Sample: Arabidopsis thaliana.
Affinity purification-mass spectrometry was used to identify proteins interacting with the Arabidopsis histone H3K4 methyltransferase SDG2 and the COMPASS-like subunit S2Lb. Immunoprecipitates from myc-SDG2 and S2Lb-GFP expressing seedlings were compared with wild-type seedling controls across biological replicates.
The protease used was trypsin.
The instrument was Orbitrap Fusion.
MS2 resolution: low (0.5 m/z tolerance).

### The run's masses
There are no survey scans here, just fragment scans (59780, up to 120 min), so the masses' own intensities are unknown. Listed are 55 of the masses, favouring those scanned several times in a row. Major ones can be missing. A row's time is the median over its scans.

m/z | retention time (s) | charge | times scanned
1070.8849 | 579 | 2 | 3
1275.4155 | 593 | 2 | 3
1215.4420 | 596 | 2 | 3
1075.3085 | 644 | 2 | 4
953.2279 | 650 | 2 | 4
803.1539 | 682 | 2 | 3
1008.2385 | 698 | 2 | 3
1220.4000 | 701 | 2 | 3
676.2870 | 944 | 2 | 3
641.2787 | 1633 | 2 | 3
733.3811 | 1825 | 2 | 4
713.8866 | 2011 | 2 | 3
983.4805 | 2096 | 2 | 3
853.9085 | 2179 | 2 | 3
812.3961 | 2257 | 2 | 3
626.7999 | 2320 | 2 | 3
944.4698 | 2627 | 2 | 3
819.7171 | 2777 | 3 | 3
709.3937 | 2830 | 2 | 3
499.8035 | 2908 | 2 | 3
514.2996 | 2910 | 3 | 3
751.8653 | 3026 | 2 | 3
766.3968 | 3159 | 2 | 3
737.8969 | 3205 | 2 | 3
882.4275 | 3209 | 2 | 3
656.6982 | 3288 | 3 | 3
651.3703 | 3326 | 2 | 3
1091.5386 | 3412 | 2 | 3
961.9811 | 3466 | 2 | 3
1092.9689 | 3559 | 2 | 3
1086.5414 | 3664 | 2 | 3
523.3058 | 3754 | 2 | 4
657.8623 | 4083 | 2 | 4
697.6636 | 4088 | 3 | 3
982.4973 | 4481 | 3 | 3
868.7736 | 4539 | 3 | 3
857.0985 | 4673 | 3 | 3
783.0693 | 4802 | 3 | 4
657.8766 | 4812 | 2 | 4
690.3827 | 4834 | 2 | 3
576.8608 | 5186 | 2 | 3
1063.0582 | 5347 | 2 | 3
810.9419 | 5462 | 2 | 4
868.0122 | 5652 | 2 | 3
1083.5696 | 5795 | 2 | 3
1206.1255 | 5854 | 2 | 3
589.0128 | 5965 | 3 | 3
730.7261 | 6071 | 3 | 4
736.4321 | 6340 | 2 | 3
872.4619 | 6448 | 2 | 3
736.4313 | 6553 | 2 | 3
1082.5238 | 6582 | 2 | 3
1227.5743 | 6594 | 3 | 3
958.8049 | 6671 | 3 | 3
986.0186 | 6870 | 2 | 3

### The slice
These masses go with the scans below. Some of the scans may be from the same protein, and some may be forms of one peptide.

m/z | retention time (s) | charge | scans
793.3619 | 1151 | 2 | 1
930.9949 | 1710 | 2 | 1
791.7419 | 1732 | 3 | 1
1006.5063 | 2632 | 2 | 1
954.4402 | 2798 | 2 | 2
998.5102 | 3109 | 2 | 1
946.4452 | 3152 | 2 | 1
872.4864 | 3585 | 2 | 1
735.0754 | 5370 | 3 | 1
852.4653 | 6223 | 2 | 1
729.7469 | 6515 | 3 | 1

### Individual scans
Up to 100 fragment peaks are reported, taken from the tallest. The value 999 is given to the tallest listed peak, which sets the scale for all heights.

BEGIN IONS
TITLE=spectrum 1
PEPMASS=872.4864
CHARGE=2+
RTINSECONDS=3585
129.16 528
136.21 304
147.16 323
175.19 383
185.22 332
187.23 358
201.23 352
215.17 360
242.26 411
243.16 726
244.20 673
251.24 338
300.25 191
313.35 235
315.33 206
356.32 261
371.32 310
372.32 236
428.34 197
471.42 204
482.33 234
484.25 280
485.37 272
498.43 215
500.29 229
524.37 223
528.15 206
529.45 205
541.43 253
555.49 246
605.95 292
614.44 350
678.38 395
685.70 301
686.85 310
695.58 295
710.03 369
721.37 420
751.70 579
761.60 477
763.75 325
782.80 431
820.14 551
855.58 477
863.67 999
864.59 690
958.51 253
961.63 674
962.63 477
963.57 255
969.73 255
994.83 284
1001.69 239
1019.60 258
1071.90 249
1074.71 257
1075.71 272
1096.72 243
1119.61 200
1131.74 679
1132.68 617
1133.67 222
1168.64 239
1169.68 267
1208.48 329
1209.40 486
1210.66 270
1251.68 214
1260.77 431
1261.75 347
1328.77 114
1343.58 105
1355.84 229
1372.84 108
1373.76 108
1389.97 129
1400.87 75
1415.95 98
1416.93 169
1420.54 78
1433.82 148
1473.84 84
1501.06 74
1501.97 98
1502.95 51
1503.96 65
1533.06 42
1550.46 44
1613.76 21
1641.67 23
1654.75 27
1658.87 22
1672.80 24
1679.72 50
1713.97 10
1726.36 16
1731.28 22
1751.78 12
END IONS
Matched peaks: {"129.16": "y(1)-H2O+", "147.16": "y(1)+", "215.17": "a(2)+", "243.16": "b(2)+", "356.32": "b(3)+", "372.32": "y(3)+", "482.33": "y(4)-H2O+", "484.25": "b(4)+", "500.29": "y(4)+", "614.44": "y(5)+", "751.70": "y(13)++", "761.60": "y(6)+", "863.67": "prec-H2O++", "961.63": "y(8)+", "962.63": "y(8)+ isotope", "1074.71": "y(9)+", "1131.74": "y(10)+", "1132.68": "y(10)+ isotope", "1260.77": "y(11)+", "1261.75": "y(11)+ isotope", "1355.84": "b(12)-NH3+", "1372.84": "b(12)+", "1373.76": "b(12)+ isotope", "1501.06": "b(13)+", "1501.97": "y(13)+", "1502.95": "y(13)+ isotope"}
Call: LELQEGISIFNQKPK
ID confidence: high
Source protein: Brefeldin A-inhibited guanine nucleotide-exchange protein 3 (BIG3, Q9LPC5)

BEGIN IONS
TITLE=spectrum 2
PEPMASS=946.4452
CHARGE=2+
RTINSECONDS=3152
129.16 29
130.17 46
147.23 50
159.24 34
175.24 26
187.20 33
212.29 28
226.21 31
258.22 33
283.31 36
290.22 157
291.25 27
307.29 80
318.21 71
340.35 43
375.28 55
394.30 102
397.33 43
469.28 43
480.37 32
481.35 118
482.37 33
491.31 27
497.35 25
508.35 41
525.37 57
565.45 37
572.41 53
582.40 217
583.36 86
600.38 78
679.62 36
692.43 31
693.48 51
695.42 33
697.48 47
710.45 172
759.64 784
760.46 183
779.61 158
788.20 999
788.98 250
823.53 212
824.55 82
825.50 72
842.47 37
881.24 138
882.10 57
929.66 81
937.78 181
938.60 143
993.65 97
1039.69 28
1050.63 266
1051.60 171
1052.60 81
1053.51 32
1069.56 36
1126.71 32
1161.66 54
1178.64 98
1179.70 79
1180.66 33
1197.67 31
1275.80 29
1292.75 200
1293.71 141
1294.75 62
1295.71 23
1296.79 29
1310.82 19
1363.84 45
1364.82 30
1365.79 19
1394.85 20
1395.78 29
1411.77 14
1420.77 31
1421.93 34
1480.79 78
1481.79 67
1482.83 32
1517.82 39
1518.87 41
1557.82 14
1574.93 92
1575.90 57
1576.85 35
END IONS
Matched peaks: {"129.16": "y(1)-H2O+", "130.17": "y(1)-NH3+", "147.23": "y(1)+", "159.24": "Imm-W", "290.22": "a(2)+ or y(2)-NH3+", "307.29": "y(2)+", "318.21": "b(2)+", "375.28": "b(3)+", "394.30": "y(3)+", "481.35": "y(4)+", "482.37": "y(4)+ isotope", "497.35": "y(9)++", "565.45": "y(5)-NH3+", "572.41": "a(6)+", "582.40": "y(5)+ or b(6)-H2O+", "600.38": "b(6)+", "692.43": "y(6)-H2O+", "693.48": "y(6)-NH3+", "697.48": "b(7)-NH3+", "710.45": "y(6)+", "759.64": "y(15)++", "788.20": "y(16)++", "823.53": "y(7)+", "842.47": "b(8)+", "881.24": "y(17)++", "937.78": "prec-H2O++", "993.65": "y(9)+", "1050.63": "y(10)+", "1069.56": "b(11)+", "1161.66": "y(11)-NH3+", "1178.64": "y(11)+", "1179.70": "y(11)+ isotope", "1275.80": "y(12)-NH3+", "1292.75": "y(12)+", "1310.82": "b(13)+", "1363.84": "y(13)+", "1364.82": "y(13)+ isotope", "1394.85": "b(14)-NH3+", "1411.77": "b(14)+", "1420.77": "y(14)+", "1421.93": "y(14)+ isotope", "1480.79": "b(15)-H2O+", "1517.82": "y(15)+", "1518.87": "y(15)+ isotope", "1574.93": "y(16)+", "1575.90": "y(16)+ isotope"}
Call: MWGPGANQGGILQTSSC[+57.0215]K
ID confidence: high
Source protein: Probable histone-arginine methyltransferase 1.4 (PRMT14, A3KPF2)

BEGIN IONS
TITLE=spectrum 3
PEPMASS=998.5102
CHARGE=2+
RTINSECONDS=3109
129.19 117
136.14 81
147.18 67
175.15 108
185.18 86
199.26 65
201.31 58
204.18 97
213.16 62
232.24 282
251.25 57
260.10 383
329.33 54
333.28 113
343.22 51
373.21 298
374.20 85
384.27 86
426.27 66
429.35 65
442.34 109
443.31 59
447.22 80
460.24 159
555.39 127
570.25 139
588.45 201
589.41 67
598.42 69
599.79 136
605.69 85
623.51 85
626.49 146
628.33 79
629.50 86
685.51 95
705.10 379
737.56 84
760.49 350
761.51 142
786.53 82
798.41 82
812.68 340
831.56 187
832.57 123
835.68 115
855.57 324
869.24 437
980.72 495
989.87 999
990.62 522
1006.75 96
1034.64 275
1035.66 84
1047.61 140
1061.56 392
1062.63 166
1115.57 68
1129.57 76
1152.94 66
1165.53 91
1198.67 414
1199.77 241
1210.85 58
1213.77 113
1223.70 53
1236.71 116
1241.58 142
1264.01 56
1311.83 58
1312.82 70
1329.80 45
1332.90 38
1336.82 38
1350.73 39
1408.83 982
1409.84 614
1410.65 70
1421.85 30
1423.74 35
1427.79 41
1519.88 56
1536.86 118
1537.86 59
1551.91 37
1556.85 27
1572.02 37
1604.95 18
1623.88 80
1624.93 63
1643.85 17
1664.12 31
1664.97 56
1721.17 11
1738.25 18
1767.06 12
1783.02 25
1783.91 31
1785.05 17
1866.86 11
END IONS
Matched peaks: {"175.15": "y(1)+", "232.24": "y(2)+ or a(2)+", "260.10": "b(2)+", "333.28": "y(3)+", "373.21": "b(3)+", "374.20": "b(3)+ isotope", "429.35": "y(4)-NH3+", "442.34": "b(4)-H2O+", "460.24": "b(4)+", "570.25": "b(5)-H2O+", "588.45": "b(5)+", "589.41": "b(5)+ isotope", "599.79": "y(11)++", "685.51": "b(6)+", "705.10": "y(13)++", "760.49": "y(7)+", "761.51": "y(7)+ isotope", "798.41": "b(7)+", "812.68": "y(15)++", "831.56": "y(8)+", "832.57": "y(8)+ isotope", "869.24": "y(16)++", "989.87": "prec-H2O++", "1034.64": "b(9)+", "1035.66": "b(9)+ isotope", "1061.56": "y(10)+", "1062.63": "y(10)+ isotope", "1165.53": "b(10)+", "1198.67": "y(11)+", "1199.77": "y(11)+ isotope", "1236.71": "b(11)+", "1311.83": "y(12)+", "1408.83": "y(13)+", "1409.84": "y(13)+ isotope", "1421.85": "b(13)+", "1519.88": "y(14)-NH3+", "1536.86": "y(14)+", "1537.86": "y(14)+ isotope", "1623.88": "y(15)+", "1624.93": "y(15)+ isotope"}
Call: C[+57.0215]VLSQPIHVMAGQEITGR
ID confidence: high
Source protein: Probable histone-arginine methyltransferase 1.4 (PRMT14, A3KPF2)

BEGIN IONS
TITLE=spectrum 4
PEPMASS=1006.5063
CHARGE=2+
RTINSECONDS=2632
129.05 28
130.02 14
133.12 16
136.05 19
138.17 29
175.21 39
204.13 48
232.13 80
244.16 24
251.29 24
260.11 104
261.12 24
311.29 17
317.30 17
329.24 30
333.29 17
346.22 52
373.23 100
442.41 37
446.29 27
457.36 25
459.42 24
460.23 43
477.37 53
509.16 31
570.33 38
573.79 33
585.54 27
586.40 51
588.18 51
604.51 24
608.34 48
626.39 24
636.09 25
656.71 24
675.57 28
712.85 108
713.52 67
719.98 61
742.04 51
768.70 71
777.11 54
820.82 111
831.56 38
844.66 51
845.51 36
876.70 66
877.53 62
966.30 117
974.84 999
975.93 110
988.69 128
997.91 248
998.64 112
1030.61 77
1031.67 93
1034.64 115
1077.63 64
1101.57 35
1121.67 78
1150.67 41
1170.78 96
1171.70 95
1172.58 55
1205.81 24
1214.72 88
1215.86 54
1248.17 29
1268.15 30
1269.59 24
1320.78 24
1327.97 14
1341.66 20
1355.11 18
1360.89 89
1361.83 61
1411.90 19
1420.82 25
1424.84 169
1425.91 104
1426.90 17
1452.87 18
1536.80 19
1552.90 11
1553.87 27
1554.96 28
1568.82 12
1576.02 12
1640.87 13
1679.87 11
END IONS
Compared with scan 3, this peptide measures about 15.99 Da heavier. Shared peaks include scan 3's b(2)+, b(3)+, b(4)+, b(9)+, y(1)+, y(3)+ and y(8)+. Moved by the same mass, divided by the ion's charge: scan 3's y(10)+ to 1077.63, y(11)+ to 1214.72, y(13)+ to 1424.84, y(13)++ to 712.85, y(15)++ to 820.82.
Matched peaks: {"133.12": "a(1)+", "175.21": "y(1)+", "260.11": "b(2)+", "333.29": "y(3)+", "373.23": "b(3)+", "442.41": "b(4)-H2O+", "446.29": "y(4)+", "460.23": "b(4)+", "570.33": "b(5)-H2O+", "712.85": "y(13)++", "777.11": "y(14)++", "820.82": "y(15)++", "831.56": "y(8)+", "997.91": "prec-H2O++", "1034.64": "b(9)+", "1077.63": "y(10)+", "1214.72": "y(11)+", "1215.86": "y(11)+ isotope", "1420.82": "b(13)-NH3+", "1424.84": "y(13)+", "1425.91": "y(13)+ isotope", "1679.87": "b(15)+"}
Call: C[+57.0215]VLSQPIHVM[+15.9949]AGQEITGR
ID confidence: high
Source protein: Probable histone-arginine methyltransferase 1.4 (PRMT14, A3KPF2)

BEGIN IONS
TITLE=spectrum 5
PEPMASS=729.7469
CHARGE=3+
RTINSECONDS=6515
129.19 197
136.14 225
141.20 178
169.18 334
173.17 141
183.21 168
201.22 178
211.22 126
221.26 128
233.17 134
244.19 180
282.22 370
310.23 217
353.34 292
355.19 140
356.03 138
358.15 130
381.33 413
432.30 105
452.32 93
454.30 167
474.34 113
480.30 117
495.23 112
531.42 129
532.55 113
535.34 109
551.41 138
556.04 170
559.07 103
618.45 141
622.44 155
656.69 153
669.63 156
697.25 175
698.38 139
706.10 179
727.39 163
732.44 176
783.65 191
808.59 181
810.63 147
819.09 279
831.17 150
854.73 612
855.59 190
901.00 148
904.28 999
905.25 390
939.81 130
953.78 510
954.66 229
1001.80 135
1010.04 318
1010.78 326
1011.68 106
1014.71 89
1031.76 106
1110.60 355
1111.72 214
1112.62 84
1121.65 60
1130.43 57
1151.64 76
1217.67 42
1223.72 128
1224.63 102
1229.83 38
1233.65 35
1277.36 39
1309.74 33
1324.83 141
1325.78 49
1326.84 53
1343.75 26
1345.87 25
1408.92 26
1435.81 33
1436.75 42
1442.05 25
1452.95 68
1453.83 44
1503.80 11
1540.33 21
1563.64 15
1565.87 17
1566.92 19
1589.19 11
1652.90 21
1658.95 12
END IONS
Matched peaks: {"129.19": "y(1)-H2O+", "141.20": "a(2)+", "169.18": "b(2)+", "282.22": "b(3)+", "353.34": "a(4)+", "381.33": "b(4)+", "432.30": "b(9)++", "480.30": "b(5)+", "535.34": "y(4)+", "551.41": "b(6)+", "556.04": "y(10)++", "559.07": "b(12)-H2O++", "622.44": "y(5)+ or b(7)+", "783.65": "y(14)++ or b(16)++", "808.59": "y(7)+", "819.09": "y(15)++", "854.73": "y(16)++", "904.28": "y(17)++", "953.78": "y(18)++", "1010.04": "y(19)++", "1110.60": "y(10)+", "1111.72": "y(10)+ isotope", "1223.72": "y(11)+", "1224.63": "y(11)+ isotope", "1324.83": "y(12)+", "1325.78": "y(12)+ isotope", "1435.81": "y(13)-NH3+", "1436.75": "b(15)+", "1452.95": "y(13)+", "1453.83": "y(13)+ isotope", "1652.90": "b(17)+"}
Call: APLVVAAIQTLGNMGESLFKK
ID confidence: high
Source protein: Brefeldin A-inhibited guanine nucleotide-exchange protein 3 (BIG3, Q9LPC5)

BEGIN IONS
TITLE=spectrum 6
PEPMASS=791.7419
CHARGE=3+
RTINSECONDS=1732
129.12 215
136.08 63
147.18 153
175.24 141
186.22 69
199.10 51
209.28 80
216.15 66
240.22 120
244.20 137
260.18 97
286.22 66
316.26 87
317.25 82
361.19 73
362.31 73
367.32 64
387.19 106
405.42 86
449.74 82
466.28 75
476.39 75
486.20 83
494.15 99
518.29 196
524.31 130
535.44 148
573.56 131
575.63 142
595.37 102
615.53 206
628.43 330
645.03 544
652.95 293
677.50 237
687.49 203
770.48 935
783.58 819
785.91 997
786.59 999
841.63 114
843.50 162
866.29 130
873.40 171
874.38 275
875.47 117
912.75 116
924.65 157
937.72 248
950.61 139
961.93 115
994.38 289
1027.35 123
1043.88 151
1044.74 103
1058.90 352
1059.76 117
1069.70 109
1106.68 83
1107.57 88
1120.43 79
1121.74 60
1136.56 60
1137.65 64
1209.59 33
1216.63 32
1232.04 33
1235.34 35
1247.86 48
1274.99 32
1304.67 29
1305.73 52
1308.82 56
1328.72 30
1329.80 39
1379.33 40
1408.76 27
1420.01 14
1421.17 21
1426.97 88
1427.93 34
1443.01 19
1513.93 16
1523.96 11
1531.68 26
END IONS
Matched peaks: {"175.24": "y(1)+", "240.22": "b(2)-H2O+", "387.19": "b(3)+", "535.44": "y(9)++", "595.37": "b(9)++", "628.43": "y(5)+", "652.95": "b(10)++", "785.91": "prec-H2O+++", "843.50": "y(7)+", "873.40": "y(14)++ or b(14)++", "937.72": "y(15)++", "994.38": "y(16)++", "1043.88": "b(17)++", "1058.90": "y(17)++", "1069.70": "y(9)+", "1304.67": "b(10)+"}
Call: EKEIEM[+15.9949]QREDLLSKPENIR
ID confidence: high
Source protein: Polyprotein of EF-Ts, chloroplastic (PETs, Q9SZD6)

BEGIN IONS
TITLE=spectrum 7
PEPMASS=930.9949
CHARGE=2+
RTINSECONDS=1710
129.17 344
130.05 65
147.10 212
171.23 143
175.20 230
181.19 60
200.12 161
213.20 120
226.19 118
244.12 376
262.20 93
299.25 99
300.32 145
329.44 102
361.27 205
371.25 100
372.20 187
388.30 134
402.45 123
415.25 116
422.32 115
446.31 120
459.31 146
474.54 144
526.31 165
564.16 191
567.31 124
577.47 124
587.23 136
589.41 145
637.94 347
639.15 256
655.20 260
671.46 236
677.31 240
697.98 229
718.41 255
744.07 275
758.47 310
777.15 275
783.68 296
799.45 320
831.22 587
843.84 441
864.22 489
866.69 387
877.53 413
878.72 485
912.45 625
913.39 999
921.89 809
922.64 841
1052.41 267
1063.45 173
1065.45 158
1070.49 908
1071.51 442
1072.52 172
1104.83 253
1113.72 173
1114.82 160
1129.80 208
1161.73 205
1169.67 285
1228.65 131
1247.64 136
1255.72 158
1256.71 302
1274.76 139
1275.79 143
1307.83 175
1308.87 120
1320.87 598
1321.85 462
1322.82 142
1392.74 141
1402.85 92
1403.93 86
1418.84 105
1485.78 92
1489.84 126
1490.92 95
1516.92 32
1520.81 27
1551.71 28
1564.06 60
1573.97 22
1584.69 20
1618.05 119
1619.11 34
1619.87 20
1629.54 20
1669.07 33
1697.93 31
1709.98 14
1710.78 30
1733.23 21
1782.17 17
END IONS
Matched peaks: {"129.17": "y(1)-H2O+", "147.10": "y(1)+", "226.19": "y(2)-H2O+", "244.12": "y(2)+", "372.20": "y(3)+", "459.31": "b(4)+", "589.41": "b(5)-NH3+", "677.31": "b(6)+", "877.53": "b(8)+", "921.89": "prec-H2O++", "1113.72": "y(11)+", "1228.65": "b(12)-H2O+", "1255.72": "y(13)+", "1402.85": "y(14)+", "1403.93": "y(14)+ isotope", "1418.84": "b(14)+", "1489.84": "b(15)+", "1490.92": "b(15)+ isotope", "1697.93": "b(17)-NH3+"}
Call: KSQDFAAEVAAQTAAKPK
ID confidence: high
Source protein: Polyprotein of EF-Ts, chloroplastic (PETs, Q9SZD6)

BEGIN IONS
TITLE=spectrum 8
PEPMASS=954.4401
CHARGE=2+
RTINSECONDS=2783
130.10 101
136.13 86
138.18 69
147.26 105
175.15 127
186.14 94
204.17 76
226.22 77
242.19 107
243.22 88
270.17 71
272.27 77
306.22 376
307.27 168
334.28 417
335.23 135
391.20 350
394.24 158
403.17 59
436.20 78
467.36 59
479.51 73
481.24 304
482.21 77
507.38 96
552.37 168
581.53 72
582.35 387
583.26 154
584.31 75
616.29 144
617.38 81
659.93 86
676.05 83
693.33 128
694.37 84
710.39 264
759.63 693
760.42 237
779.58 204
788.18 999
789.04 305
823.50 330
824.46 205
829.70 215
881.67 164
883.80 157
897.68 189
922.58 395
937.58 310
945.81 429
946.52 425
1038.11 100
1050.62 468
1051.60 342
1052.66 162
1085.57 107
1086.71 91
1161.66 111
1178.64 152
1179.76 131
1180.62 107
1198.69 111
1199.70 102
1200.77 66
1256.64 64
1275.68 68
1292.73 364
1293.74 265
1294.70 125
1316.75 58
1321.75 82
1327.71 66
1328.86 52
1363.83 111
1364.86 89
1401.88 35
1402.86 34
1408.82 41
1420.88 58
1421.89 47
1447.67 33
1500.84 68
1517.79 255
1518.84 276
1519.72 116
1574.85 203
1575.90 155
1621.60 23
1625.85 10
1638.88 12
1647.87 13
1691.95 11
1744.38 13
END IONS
Relative to scan 2, the neutral mass is about 15.99 Da heavier. Recurring here: that scan's y(11)+, y(12)+, y(13)+, y(14)+, y(15)+, y(15)++, y(16)+ and y(16)++. Shifted by that mass: scan 2's b(2)+ to 334.28, b(3)+ to 391.20, b(6)+ to 616.29, b(11)+ to 1085.57.
Matched peaks: {"130.10": "y(1)-NH3+", "147.26": "y(1)+", "306.22": "a(2)+", "307.27": "y(2)+", "334.28": "b(2)+", "391.20": "b(3)+", "394.24": "y(3)+", "481.24": "y(4)+", "482.21": "y(4)+ isotope", "582.35": "y(5)+", "583.26": "y(5)+ isotope", "616.29": "b(6)+", "693.33": "y(6)-NH3+", "710.39": "y(6)+", "759.63": "y(15)++", "788.18": "y(16)++", "823.50": "y(7)+", "824.46": "y(7)+ isotope", "945.81": "prec-H2O++", "1050.62": "y(10)+", "1051.60": "y(10)+ isotope", "1085.57": "b(11)+", "1086.71": "b(11)+ isotope", "1161.66": "y(11)-NH3+", "1178.64": "y(11)+", "1179.76": "y(11)+ isotope", "1198.69": "b(12)+", "1199.70": "b(12)+ isotope", "1275.68": "y(12)-NH3+", "1292.73": "y(12)+", "1293.74": "y(12)+ isotope", "1363.83": "y(13)+", "1364.86": "y(13)+ isotope", "1420.88": "y(14)+", "1421.89": "y(14)+ isotope", "1500.84": "y(15)-NH3+", "1517.79": "y(15)+", "1518.84": "y(15)+ isotope", "1574.85": "y(16)+", "1575.90": "y(16)+ isotope"}
Call: M[+15.9949]WGPGANQGGILQTSSC[+57.0215]K
ID confidence: high
Source protein: Probable histone-arginine methyltransferase 1.4 (PRMT14, A3KPF2)

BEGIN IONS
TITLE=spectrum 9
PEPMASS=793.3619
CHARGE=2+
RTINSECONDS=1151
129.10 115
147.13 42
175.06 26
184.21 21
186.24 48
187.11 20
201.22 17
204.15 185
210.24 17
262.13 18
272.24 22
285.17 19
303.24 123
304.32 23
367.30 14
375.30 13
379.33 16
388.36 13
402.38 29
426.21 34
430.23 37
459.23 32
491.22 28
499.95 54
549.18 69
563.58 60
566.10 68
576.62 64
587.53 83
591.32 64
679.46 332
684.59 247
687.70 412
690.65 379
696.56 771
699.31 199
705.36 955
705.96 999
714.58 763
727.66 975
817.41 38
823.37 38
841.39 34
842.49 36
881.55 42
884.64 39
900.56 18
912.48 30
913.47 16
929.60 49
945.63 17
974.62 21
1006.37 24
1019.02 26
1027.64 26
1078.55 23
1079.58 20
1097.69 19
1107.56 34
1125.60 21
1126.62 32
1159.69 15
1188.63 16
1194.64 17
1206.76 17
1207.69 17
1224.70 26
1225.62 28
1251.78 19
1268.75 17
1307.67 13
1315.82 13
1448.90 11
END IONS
Matched peaks: no assignments
Call: unknown

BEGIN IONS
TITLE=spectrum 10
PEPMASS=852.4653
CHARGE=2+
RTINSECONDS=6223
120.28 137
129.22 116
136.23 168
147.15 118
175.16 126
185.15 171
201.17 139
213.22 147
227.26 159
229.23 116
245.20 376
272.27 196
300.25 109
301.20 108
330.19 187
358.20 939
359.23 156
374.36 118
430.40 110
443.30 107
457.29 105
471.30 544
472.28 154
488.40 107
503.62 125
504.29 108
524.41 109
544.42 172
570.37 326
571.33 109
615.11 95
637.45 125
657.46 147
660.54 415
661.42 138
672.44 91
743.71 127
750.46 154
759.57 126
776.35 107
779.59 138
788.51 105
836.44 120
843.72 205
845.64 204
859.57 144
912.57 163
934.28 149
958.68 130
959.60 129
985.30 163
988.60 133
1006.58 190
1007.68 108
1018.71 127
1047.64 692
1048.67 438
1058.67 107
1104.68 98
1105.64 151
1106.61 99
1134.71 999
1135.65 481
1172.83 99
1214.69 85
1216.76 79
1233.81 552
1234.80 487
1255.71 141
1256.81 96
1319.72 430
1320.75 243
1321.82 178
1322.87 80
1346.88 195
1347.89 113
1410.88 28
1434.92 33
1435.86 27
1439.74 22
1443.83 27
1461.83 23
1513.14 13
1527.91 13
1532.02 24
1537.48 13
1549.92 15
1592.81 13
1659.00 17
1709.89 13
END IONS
Matched peaks: {"120.28": "Imm-F", "129.22": "y(1)-H2O+", "147.15": "y(1)+", "201.17": "y(2)-NH3+", "245.20": "b(2)+", "330.19": "a(3)+", "358.20": "b(3)+", "359.23": "b(3)+ isotope", "443.30": "a(4)+", "471.30": "b(4)+", "472.28": "b(4)+ isotope", "524.41": "y(10)++", "570.37": "b(5)+", "571.33": "b(5)+ isotope", "637.45": "y(6)+", "657.46": "b(6)+", "750.46": "y(7)+", "843.72": "prec-H2O++", "1047.64": "y(10)+", "1048.67": "y(10)+ isotope", "1134.71": "y(11)+", "1135.65": "y(11)+ isotope", "1216.76": "y(12)-NH3+", "1233.81": "y(12)+", "1234.80": "y(12)+ isotope", "1346.88": "y(13)+", "1347.89": "y(13)+ isotope"}
Call: [+42.0106]-SDIIVSPSILSANFAK
ID confidence: fairly high
Source protein: Ribulose-5-phosphate-3-epimerase, chloroplastic (RPE, Q9SAU2)

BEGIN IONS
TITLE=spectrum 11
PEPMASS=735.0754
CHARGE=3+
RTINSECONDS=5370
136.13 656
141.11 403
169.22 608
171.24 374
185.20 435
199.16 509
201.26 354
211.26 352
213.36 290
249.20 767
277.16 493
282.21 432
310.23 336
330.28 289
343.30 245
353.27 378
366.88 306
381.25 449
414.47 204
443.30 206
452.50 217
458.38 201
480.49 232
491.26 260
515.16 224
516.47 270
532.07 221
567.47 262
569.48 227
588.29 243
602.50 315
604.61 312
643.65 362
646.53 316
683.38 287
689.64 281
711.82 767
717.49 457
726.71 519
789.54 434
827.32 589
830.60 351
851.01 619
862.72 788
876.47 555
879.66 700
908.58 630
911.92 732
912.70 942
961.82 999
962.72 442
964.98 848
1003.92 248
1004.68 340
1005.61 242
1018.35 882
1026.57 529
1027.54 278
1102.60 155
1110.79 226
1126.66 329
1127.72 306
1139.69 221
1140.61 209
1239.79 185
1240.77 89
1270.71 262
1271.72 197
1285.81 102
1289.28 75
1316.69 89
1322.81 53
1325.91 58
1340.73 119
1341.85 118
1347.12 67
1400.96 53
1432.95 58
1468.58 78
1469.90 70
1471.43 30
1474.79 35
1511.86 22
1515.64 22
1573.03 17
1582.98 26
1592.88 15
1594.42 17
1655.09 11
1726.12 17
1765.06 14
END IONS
Against scan 5, this peptide measures about 15.99 Da heavier. The peaks in common include that scan's b(2)+, b(3)+, b(4)+ and b(5)+. Moved by the same mass, divided by the ion's charge: scan 5's y(10)+ to 1126.66, y(11)+ to 1239.79, y(12)+ to 1340.73, y(13)+ to 1468.58, y(15)++ to 827.32.
Matched peaks: {"141.11": "a(2)+", "169.22": "b(2)+", "282.21": "b(3)+", "381.25": "b(4)+", "480.49": "b(5)+", "689.64": "b(14)-H2O++", "711.82": "y(20)+++", "717.49": "b(8)-H2O+", "827.32": "y(15)++", "862.72": "y(16)++", "911.92": "y(17)++", "961.82": "y(18)++", "964.98": "b(19)++", "1018.35": "y(19)++", "1126.66": "y(10)+", "1239.79": "y(11)+", "1240.77": "y(11)+ isotope", "1322.81": "y(12)-H2O+", "1340.73": "y(12)+", "1341.85": "y(12)+ isotope", "1468.58": "y(13)+"}
Call: APLVVAAIQTLGNM[+15.9949]GESLFKK
ID confidence: high
Source protein: Brefeldin A-inhibited guanine nucleotide-exchange protein 3 (BIG3, Q9LPC5)

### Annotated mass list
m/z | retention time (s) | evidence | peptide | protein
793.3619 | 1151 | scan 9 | unknown | -
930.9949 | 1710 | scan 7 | KSQDFAAEVAAQTAAKPK | PETs
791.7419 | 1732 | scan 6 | EKEIEM[+15.9949]QREDLLSKPENIR | PETs
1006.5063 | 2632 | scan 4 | C[+57.0215]VLSQPIHVM[+15.9949]AGQEITGR | PRMT14
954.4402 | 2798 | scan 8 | M[+15.9949]WGPGANQGGILQTSSC[+57.0215]K | PRMT14
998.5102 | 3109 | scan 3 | C[+57.0215]VLSQPIHVMAGQEITGR | PRMT14
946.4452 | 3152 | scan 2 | MWGPGANQGGILQTSSC[+57.0215]K | PRMT14
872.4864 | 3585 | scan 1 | LELQEGISIFNQKPK | BIG3
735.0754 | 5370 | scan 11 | APLVVAAIQTLGNM[+15.9949]GESLFKK | BIG3
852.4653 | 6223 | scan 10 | [+42.0106]-SDIIVSPSILSANFAK | RPE
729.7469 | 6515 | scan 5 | APLVVAAIQTLGNMGESLFKK | BIG3

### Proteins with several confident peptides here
- Scans 1, 5 and 11: 2 peptides of Brefeldin A-inhibited guanine nucleotide-exchange protein 3 (BIG3, Q9LPC5). These scans cover residues 610-624 and 1687-1707 of its 1750 residues.
- Scans 2, 3, 4 and 8: 2 peptides of Probable histone-arginine methyltransferase 1.4 (PRMT14, A3KPF2). These scans cover residues 424-441 and 462-479 of its 528 residues.
- Scans 6 and 7: 2 peptides of Polyprotein of EF-Ts, chloroplastic (PETs, Q9SZD6). These scans cover residues 718-735 and 876-894 of its 953 residues.